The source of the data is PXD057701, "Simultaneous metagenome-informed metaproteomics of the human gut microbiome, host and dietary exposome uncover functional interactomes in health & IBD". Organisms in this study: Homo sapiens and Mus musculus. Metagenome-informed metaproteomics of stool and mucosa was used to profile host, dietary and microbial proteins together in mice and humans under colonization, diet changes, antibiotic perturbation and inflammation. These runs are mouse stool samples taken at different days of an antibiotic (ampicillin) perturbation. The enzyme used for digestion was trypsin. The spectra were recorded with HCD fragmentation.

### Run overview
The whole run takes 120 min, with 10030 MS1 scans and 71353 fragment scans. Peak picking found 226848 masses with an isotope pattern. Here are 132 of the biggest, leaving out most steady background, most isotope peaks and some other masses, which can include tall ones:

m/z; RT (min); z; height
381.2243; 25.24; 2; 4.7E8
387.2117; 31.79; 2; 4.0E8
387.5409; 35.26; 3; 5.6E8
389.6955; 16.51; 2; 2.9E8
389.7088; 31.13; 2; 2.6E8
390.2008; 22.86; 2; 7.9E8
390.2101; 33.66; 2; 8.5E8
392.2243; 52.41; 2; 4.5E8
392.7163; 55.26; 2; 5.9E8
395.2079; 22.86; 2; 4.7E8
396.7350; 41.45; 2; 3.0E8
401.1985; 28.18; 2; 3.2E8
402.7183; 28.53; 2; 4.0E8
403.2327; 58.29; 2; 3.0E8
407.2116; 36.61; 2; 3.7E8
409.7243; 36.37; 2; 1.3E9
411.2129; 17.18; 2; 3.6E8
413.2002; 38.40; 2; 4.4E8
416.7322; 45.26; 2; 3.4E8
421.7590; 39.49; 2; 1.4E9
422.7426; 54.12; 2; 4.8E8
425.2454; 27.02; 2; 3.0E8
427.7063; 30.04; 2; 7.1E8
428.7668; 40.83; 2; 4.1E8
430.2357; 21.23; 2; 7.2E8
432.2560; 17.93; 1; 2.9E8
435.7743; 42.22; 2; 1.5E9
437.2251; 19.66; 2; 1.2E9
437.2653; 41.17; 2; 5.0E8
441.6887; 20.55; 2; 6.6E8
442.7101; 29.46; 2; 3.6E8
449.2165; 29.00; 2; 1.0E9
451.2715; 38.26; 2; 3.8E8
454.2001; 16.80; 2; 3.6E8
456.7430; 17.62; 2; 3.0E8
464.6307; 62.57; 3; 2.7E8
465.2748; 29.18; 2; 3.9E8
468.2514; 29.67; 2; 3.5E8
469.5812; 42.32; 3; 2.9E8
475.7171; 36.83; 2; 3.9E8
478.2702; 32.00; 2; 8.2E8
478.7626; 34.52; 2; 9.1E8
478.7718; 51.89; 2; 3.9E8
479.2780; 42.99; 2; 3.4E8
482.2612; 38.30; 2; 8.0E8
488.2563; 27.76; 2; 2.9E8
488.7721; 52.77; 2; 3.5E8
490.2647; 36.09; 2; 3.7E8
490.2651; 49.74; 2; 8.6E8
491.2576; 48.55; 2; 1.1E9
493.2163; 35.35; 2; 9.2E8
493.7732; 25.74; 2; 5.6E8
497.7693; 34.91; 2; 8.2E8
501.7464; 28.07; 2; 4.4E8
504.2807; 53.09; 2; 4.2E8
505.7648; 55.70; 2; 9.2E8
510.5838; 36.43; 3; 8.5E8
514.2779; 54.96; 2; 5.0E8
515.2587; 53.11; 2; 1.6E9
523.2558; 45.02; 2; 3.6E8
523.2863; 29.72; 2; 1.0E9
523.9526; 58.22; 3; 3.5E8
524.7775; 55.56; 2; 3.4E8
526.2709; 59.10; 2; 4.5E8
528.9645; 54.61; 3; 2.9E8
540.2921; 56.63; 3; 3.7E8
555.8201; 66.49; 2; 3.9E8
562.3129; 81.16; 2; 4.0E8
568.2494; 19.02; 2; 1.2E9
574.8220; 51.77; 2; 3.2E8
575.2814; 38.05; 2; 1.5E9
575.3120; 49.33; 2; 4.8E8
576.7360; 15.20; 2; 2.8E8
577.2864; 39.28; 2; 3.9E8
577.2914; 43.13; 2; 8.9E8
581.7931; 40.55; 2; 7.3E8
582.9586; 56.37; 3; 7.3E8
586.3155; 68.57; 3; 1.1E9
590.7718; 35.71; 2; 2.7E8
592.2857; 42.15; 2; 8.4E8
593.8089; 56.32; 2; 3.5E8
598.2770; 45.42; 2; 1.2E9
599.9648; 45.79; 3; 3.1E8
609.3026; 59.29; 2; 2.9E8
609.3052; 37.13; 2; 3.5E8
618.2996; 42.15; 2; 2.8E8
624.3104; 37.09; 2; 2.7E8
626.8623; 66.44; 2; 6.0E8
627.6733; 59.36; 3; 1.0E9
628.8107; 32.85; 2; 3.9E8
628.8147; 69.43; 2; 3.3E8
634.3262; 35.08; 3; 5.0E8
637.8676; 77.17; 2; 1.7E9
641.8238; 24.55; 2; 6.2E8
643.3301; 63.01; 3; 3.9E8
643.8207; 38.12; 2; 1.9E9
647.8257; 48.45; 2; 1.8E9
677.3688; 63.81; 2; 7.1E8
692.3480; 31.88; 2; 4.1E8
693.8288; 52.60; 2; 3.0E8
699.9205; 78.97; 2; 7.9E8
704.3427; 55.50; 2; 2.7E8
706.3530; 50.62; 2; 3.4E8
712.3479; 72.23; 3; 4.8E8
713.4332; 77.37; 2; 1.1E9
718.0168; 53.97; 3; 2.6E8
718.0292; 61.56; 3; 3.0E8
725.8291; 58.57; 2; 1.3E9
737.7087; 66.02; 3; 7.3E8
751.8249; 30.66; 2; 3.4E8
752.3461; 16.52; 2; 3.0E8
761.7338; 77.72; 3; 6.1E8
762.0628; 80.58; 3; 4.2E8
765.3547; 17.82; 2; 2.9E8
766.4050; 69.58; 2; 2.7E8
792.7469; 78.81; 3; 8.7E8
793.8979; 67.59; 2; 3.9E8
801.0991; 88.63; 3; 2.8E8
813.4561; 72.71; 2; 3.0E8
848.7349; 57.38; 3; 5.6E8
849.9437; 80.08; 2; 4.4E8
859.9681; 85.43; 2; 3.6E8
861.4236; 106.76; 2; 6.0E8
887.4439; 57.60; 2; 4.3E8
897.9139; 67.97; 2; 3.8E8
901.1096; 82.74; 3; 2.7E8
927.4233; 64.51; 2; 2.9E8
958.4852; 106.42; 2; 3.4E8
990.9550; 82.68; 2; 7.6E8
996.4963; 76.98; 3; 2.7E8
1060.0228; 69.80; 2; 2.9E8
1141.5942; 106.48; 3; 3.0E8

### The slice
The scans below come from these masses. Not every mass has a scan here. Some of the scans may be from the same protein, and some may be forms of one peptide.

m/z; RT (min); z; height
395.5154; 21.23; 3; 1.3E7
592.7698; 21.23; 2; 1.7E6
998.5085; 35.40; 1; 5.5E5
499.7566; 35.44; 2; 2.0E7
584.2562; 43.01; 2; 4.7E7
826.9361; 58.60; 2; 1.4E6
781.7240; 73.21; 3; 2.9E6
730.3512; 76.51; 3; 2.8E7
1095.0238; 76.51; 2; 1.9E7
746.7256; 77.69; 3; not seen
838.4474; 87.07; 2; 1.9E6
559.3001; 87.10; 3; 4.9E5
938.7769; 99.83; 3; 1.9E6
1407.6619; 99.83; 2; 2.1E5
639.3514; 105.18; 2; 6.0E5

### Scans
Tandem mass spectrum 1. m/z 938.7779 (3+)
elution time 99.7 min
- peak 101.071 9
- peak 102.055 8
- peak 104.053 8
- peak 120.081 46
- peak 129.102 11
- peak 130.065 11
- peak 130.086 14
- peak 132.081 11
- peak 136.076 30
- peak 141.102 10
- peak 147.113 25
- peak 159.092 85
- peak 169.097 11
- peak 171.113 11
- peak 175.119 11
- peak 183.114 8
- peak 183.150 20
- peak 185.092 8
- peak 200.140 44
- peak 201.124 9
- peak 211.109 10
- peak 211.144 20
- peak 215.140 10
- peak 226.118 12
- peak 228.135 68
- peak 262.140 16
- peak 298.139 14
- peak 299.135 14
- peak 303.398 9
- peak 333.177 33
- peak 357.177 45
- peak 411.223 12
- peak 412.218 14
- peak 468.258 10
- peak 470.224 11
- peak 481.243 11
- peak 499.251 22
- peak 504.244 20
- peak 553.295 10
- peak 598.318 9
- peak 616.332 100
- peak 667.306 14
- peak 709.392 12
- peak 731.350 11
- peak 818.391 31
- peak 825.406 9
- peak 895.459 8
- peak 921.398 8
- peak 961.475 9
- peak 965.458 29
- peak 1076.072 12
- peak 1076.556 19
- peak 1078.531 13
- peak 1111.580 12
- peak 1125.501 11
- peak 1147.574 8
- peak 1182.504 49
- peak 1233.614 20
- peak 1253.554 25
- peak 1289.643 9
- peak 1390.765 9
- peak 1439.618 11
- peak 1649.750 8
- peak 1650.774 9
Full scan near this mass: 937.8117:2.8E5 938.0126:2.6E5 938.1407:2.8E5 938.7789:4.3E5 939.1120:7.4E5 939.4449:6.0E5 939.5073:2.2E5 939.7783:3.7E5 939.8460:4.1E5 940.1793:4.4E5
Matches:
  NLEFYPSNLSPLWAGC(cam)FSDPSVADK 99%
From: Trehalase (Treh, Q9JLT2, Mus musculus)
Annotation: immonium E (102.055), immonium F (120.081), y1-H2O (129.102), y1-NH3 (130.086), immonium Y (136.076), y1 (147.113), immonium W (159.092), internal VA (171.113), internal LS-H2O (183.114), internal PL-CO (183.150), internal PS (185.092), a2 (200.140), internal LS (201.124), b2-NH3 (211.109), internal PL (211.144), b2 (228.135), y2 (262.140), internal PSN (299.135), y3 (333.177), b3 (357.177), internal PSNL (412.218), internal PLWA (468.258), internal PSVAD (470.224), internal PSNLS (499.251), b4 (504.244), y6-H2O (598.318), y6 (616.332), b5 (667.306), y7 (731.350), y8 (818.391), y9 (965.458), b9 (1078.531), y10 (1125.501), y11 (1182.504), y12 (1253.554), y13 (1439.618), y15 (1649.750)

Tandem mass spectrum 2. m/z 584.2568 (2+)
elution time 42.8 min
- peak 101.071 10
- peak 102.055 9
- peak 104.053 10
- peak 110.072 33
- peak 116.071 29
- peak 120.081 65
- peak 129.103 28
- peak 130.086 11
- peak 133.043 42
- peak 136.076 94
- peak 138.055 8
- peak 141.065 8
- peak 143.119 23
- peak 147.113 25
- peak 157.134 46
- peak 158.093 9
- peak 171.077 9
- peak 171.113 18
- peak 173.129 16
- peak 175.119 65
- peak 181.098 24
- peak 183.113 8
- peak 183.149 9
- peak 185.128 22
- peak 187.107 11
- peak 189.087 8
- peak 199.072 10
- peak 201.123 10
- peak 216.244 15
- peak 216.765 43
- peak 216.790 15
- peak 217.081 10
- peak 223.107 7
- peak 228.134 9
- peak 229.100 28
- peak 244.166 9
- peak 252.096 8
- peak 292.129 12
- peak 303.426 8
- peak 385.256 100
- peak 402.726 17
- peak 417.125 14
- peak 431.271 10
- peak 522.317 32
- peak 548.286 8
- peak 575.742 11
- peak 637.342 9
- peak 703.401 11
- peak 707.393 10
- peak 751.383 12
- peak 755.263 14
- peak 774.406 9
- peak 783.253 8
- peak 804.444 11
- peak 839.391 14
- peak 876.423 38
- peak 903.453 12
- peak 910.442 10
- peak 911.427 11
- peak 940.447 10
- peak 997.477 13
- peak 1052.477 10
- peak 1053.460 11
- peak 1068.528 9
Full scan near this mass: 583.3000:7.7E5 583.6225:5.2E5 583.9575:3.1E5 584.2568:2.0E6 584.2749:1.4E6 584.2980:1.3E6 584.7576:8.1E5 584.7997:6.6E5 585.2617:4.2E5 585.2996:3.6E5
Matches:
  C(pyrocam)LC(cam)NDHPIR 75%
From: Prolactin-inducible protein homolog (Pip, P02816, Mus musculus), if the peptide is right
Annotation: immonium H (110.072), immonium C(cam) (133.043), y1-NH3 (158.093), y1 (175.119), a2 (229.100), y3 (385.256), b3 (417.125), y4 (522.317), parent-NH3++ (575.742), y5 (637.342), y6 (751.383), a6 (755.263), b6 (783.253), y7 (911.427)

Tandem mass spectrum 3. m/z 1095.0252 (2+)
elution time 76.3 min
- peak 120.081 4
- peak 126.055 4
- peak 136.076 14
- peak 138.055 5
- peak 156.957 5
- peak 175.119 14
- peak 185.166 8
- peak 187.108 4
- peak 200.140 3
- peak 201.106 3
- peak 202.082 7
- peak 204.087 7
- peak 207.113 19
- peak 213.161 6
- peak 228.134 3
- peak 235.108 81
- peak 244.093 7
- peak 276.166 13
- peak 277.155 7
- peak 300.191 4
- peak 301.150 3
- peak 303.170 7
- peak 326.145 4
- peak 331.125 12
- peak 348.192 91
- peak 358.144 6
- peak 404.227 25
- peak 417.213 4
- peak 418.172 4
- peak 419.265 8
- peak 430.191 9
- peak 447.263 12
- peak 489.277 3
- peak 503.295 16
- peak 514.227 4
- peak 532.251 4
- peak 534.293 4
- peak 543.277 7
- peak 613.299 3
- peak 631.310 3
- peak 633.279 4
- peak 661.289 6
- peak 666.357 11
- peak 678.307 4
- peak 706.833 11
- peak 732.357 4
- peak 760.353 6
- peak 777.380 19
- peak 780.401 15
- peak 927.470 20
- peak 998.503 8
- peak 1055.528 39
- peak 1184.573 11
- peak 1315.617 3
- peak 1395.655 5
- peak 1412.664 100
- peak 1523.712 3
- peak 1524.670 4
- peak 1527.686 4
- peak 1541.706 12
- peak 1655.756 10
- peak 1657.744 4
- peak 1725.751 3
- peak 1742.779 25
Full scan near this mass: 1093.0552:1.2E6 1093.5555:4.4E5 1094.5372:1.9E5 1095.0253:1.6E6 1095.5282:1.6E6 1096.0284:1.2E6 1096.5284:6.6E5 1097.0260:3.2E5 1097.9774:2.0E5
Matches:
  AYLVSNEPMEGAFNYVQTR 99%
From: Prolactin-inducible protein homolog (Pip, P02816, Mus musculus)
Annotation: immonium F (120.081), immonium Y (136.076), y1 (175.119), internal LV-CO (185.166), internal VS (187.108), internal VQ-CO (200.140), internal SN (202.082), a2 (207.113), internal LV (213.161), internal VQ (228.134), b2 (235.108), internal NE (244.093), y2 (276.166), internal YL (277.155), internal LVS (300.191), internal VSN (301.150), internal SNE (331.125), b3 (348.192), internal EPM (358.144), y3 (404.227), a4 (419.265), internal VSNE (430.191), b4 (447.263), y4 (503.295), b5 (534.293), b6-NH3 (631.310), y5 (666.357), y12++ (706.833), b7-NH3 (760.353), b7 (777.380), y6 (780.401), y7 (927.470), y8 (998.503), y9 (1055.528), y10 (1184.573), y11 (1315.617), y12-NH3 (1395.655), y12 (1412.664), y13-NH3 (1524.670), y13 (1541.706), y14 (1655.756), y15-NH3 (1725.751), y15 (1742.779)

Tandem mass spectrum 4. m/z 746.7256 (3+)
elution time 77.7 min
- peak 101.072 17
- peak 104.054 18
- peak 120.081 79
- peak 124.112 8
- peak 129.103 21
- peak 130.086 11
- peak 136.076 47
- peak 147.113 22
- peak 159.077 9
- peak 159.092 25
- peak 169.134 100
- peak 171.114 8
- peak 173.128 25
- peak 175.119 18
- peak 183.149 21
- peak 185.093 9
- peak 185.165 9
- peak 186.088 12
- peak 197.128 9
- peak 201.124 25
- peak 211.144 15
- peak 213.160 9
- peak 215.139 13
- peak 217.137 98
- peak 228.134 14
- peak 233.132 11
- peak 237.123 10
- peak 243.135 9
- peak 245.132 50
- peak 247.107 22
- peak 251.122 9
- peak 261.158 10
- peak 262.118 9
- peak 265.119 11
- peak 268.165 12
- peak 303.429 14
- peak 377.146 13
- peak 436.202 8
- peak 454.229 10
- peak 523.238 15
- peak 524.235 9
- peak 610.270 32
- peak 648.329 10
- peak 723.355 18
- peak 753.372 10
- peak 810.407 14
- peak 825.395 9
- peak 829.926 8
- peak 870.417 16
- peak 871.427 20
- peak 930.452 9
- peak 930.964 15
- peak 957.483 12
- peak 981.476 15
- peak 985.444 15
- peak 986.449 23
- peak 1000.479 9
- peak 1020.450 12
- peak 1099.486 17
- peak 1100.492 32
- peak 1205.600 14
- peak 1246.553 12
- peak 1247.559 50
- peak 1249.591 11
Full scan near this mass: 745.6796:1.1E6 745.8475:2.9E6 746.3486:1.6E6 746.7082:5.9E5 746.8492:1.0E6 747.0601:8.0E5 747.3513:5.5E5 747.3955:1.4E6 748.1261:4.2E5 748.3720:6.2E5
Matches: no peptide assigned
Some peaks fit a peptide that may have been co-isolated: LMFNDFLSSSSDK, charge 2, m/z 745.85; its peaks: y1 (147.113), b2 (245.132), y4 (436.202), y5 (523.238), y6 (610.270), y7 (723.355), y8 (870.417), y9 (985.444), y10 (1099.486), y11 (1246.553)

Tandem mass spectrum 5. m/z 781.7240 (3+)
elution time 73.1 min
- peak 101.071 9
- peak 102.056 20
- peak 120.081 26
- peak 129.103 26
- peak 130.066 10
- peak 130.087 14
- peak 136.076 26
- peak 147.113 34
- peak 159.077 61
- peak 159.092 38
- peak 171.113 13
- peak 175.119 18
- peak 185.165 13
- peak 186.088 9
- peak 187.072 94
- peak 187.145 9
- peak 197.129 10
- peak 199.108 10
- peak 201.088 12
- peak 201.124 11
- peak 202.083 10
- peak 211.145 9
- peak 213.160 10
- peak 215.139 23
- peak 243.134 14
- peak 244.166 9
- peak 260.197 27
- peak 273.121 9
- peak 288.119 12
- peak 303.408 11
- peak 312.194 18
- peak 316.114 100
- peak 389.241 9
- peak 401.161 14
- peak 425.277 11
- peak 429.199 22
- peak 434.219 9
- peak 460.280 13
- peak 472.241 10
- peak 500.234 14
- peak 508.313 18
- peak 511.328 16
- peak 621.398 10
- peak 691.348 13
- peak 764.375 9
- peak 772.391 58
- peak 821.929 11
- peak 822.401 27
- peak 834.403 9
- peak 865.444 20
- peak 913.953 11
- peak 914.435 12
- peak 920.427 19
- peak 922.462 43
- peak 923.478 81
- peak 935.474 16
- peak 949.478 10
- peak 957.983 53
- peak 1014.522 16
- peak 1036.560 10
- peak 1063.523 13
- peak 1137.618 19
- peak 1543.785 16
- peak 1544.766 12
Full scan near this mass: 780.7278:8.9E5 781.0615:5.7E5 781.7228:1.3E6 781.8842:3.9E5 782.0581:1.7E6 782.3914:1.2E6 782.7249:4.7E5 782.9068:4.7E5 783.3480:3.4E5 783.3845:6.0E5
Matches:
  DAELANSVPEGDRETLWAELK 99%
From: Trehalase (Treh, Q9JLT2, Mus musculus)
Annotation: immonium E (102.056), y1-H2O (129.103), y1-NH3 (130.087), y1 (147.113), a2 (159.077), immonium W (159.092), internal AN (186.088), b2 (187.072), internal TL-CO (187.145), internal VP (197.129), internal AE (201.088), internal NS (202.083), internal TL (215.139), internal EL (243.134), y2 (260.197), internal ANS (273.121), a3 (288.119), b3 (316.114), y3 (389.241), b4 (429.199), y4 (460.280), a5 (472.241), b5 (500.234), y13++ (772.391), y14++ (821.929), y15++ (865.444), y16-NH3++ (913.953), y16++ (922.462), y17-NH3++ (949.478), y17++ (957.983), y18++ (1014.522), y13 (1543.785)

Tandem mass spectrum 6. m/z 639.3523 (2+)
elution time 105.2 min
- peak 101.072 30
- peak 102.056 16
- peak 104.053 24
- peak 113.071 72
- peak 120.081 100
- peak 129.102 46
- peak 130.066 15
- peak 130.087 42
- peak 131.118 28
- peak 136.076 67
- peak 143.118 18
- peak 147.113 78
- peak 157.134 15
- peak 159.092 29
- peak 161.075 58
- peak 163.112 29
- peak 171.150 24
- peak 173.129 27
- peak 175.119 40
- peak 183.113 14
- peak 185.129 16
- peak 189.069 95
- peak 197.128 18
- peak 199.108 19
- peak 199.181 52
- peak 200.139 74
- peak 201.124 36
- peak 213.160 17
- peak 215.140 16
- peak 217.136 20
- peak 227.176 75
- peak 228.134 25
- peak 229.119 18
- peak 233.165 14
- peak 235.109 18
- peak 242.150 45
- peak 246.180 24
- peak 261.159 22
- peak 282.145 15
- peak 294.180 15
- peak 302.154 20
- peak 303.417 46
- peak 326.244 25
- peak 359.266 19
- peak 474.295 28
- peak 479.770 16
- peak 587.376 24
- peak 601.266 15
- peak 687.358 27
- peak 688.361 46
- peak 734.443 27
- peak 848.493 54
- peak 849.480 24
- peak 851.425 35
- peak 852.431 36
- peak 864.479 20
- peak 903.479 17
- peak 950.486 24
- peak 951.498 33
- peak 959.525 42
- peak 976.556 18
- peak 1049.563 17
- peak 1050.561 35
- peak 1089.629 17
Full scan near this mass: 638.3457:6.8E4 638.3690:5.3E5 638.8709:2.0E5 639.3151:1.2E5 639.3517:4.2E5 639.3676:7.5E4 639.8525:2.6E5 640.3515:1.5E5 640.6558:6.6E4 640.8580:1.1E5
Matches:
  GMLQNFLDLVK 99%
From: Trehalase (Treh, Q9JLT2, Mus musculus)
Annotation: immonium Q (101.072), immonium M (104.053), immonium F (120.081), y1-H2O (129.102), y1-NH3 (130.087), y1 (147.113), a2 (161.075), b2 (189.069), y2 (246.180), b3 (302.154), y3 (359.266), y4 (474.295), y8-H2O++ (479.770), y5 (587.376), y6 (734.443), y7 (848.493), y8-NH3 (959.525), y8 (976.556), y9 (1089.629)

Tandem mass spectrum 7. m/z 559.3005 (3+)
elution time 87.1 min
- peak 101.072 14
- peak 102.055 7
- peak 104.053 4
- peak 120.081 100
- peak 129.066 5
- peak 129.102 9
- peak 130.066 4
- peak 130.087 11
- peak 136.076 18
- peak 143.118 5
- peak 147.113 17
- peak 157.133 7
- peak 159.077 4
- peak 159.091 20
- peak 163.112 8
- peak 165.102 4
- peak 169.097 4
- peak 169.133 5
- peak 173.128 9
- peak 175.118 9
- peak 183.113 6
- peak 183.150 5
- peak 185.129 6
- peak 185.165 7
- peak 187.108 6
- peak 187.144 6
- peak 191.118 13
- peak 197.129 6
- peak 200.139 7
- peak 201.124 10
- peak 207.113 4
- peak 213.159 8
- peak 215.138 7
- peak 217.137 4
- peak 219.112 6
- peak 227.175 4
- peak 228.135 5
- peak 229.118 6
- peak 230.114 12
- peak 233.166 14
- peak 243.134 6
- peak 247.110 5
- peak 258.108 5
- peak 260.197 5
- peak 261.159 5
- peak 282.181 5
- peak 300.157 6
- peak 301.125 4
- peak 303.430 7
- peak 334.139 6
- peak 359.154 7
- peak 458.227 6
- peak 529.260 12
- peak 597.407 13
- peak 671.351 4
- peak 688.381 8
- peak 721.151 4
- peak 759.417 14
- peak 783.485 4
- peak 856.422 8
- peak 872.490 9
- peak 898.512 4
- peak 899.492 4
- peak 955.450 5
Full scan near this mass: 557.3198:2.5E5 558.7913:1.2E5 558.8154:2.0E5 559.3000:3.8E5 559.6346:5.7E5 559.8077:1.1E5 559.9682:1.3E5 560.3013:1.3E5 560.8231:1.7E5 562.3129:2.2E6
Matches:
  TQEVAFQLAQNWIK 99%
From: Trehalase (Treh, Q9JLT2, Mus musculus)
Annotation: immonium Q (101.072), immonium E (102.055), immonium F (120.081), y1-H2O (129.102), y1-NH3 (130.087), y1 (147.113), immonium W (159.091), b2 (230.114), y2 (260.197), internal EVA (300.157), b3 (359.154), b4 (458.227), b5 (529.260), y5-NH3 (671.351), y5 (688.381), y6 (759.417), y7 (872.490)

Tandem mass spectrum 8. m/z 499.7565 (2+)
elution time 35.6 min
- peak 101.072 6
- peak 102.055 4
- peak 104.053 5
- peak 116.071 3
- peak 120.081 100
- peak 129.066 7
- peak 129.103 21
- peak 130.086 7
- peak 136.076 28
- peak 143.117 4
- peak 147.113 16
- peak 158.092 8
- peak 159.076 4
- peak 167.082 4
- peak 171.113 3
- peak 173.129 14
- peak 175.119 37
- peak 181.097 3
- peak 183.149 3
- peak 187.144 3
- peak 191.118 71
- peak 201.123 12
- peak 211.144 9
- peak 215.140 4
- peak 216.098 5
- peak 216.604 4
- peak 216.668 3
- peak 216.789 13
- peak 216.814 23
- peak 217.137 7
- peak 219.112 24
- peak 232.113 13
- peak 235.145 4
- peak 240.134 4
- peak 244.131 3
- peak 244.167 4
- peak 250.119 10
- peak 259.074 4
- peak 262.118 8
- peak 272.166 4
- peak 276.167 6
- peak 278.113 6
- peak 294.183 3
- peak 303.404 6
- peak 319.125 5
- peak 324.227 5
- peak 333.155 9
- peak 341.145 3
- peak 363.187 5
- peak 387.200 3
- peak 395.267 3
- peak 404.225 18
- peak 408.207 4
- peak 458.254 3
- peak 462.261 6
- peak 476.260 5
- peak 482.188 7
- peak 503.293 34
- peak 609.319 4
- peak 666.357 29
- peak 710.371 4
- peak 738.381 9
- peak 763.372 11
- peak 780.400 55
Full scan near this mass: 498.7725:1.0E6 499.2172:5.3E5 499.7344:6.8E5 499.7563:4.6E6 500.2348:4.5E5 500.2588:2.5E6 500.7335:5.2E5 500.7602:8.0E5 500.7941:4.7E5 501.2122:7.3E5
Relative to scan 3, the neutral mass is about 1190.54 Da lighter. Shared peaks include scan 3's y1, y2, y3, y4, y5 and y6.
Matches:
  AFNYVQTR 99%
From: Prolactin-inducible protein homolog (Pip, P02816, Mus musculus)
Annotation: immonium Q (101.072), immonium F (120.081), immonium Y (136.076), y1-NH3 (158.092), y1 (175.119), a2 (191.118), b2 (219.112), internal NY-CO (250.119), internal FN (262.118), y2 (276.167), internal NY (278.113), b3 (333.155), y3-NH3 (387.200), y3 (404.225), y4 (503.293), y5 (666.357), y6-NH3 (763.372), y6 (780.400)

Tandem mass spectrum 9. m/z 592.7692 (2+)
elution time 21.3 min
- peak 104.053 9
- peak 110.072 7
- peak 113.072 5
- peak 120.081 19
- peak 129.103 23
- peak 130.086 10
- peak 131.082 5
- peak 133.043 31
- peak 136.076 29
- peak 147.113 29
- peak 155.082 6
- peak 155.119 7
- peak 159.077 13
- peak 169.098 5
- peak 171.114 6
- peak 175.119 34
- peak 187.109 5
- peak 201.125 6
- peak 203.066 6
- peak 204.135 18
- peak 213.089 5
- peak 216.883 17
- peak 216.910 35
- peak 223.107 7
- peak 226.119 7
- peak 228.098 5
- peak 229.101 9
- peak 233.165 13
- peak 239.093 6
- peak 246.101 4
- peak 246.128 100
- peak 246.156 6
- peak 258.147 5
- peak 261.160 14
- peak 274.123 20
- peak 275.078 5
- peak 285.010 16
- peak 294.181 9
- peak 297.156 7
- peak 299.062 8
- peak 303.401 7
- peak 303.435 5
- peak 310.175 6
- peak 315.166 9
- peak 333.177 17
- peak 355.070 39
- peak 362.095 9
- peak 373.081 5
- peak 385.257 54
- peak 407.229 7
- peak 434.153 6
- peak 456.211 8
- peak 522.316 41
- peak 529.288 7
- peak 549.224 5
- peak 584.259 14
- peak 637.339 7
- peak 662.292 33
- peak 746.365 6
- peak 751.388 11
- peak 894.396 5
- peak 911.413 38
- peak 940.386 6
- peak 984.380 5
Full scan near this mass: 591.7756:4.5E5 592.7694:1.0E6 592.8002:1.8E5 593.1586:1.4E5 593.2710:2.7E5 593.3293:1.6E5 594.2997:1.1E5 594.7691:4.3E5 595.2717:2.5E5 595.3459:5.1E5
Matches:
  C(cam)LC(cam)NDHPIR 99%
From: Prolactin-inducible protein homolog (Pip, P02816, Mus musculus)
Annotation: immonium H (110.072), a1 (133.043), y1 (175.119), a2 (246.128), b2 (274.123), y5-H2O++ (310.175), y3 (385.257), b3 (434.153), y7++ (456.211), y4 (522.316), parent-NH3++ (584.259), y5 (637.339), y6 (751.388), y7-NH3 (894.396), y7 (911.413)

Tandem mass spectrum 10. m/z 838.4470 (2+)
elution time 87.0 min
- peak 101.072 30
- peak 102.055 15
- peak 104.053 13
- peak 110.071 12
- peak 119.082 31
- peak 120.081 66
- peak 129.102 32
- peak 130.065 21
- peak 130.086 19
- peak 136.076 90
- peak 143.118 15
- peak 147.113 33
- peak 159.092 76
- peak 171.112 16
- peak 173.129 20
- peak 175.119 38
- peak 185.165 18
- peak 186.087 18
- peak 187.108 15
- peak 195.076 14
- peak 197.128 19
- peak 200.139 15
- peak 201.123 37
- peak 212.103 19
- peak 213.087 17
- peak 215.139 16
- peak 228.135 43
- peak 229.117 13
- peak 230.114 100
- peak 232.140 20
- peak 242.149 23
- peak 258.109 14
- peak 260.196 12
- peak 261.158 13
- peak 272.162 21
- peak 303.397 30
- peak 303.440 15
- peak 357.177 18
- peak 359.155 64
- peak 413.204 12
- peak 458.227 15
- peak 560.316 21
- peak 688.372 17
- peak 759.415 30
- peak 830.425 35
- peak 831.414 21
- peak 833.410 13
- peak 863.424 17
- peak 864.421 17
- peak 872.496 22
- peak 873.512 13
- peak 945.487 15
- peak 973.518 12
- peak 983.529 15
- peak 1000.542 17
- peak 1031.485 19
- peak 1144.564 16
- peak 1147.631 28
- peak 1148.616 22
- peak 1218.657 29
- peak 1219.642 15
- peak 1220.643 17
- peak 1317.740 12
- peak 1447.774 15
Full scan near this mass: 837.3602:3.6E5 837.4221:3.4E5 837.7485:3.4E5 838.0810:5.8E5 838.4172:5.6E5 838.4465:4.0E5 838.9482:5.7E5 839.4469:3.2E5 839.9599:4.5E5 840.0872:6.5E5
The same neutral mass as scan 7, at another charge and at about the same time. The peaks in common include that scan's b2, b3, b4, y1, y2, y5, y6 and y7.
Matches:
  TQEVAFQLAQNWIK 99%
From: Trehalase (Treh, Q9JLT2, Mus musculus)
Annotation: immonium Q (101.072), immonium E (102.055), immonium F (120.081), y1-H2O (129.102), y1-NH3 (130.086), y1 (147.113), immonium W (159.092), b2-H2O (212.103), b2-NH3 (213.087), b2 (230.114), y2 (260.196), internal QEV (357.177), b3 (359.155), b4 (458.227), y4 (560.316), y5 (688.372), y6 (759.415), y7 (872.496), y8-NH3 (983.529), y8 (1000.542), y9 (1147.631), y10 (1218.657), y11 (1317.740)

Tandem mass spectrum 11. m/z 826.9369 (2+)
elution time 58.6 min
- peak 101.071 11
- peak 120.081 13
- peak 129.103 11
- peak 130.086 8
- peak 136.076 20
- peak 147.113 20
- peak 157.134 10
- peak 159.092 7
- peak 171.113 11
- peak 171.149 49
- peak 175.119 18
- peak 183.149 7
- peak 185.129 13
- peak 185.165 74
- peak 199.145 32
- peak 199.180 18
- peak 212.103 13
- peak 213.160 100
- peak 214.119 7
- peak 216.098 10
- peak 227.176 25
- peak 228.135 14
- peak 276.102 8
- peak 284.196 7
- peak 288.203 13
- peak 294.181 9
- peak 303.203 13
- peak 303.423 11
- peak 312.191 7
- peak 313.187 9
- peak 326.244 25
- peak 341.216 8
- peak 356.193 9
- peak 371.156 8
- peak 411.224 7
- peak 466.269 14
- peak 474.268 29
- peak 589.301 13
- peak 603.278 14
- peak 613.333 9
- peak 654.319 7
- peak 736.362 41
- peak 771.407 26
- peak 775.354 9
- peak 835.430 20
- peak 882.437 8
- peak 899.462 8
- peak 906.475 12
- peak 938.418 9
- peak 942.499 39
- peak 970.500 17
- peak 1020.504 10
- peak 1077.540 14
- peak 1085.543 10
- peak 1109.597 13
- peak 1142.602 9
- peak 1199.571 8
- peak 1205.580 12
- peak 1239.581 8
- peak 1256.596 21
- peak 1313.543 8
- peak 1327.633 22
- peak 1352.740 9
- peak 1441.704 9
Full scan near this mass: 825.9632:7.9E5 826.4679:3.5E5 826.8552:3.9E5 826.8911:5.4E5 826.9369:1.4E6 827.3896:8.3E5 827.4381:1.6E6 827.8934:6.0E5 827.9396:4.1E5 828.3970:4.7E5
Matches: no reliable match

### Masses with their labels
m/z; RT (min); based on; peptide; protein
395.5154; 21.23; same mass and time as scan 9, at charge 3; C(cam)LC(cam)NDHPIR; Pip
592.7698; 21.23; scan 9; C(cam)LC(cam)NDHPIR; Pip
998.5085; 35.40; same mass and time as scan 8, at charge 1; AFNYVQTR; Pip
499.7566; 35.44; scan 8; AFNYVQTR; Pip
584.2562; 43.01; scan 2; C(pyrocam)LC(cam)NDHPIR (uncertain); Pip, if the peptide is right
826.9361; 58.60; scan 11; unassigned; -
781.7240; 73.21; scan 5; DAELANSVPEGDRETLWAELK; Treh
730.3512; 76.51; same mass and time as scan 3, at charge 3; AYLVSNEPMEGAFNYVQTR; Pip
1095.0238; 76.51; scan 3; AYLVSNEPMEGAFNYVQTR; Pip
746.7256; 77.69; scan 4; unassigned; -
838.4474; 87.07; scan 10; TQEVAFQLAQNWIK; Treh
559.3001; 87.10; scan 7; TQEVAFQLAQNWIK; Treh
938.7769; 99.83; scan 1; NLEFYPSNLSPLWAGC(cam)FSDPSVADK; Treh
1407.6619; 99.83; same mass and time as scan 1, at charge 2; NLEFYPSNLSPLWAGC(cam)FSDPSVADK; Treh
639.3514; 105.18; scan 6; GMLQNFLDLVK; Treh

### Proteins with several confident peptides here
- Scans 1, 5, 6, 7 and 10: 4 peptides of Trehalase (Treh, Q9JLT2, Mus musculus). These scans cover residues 192-202, 290-310, 407-431 and 484-497 of its 576 residues.
- Scans 3, 8 and 9: 3 peptides of Prolactin-inducible protein homolog (Pip, P02816, Mus musculus). These scans cover residues 70-97 of its 146 residues. Scan 2 may belong here too.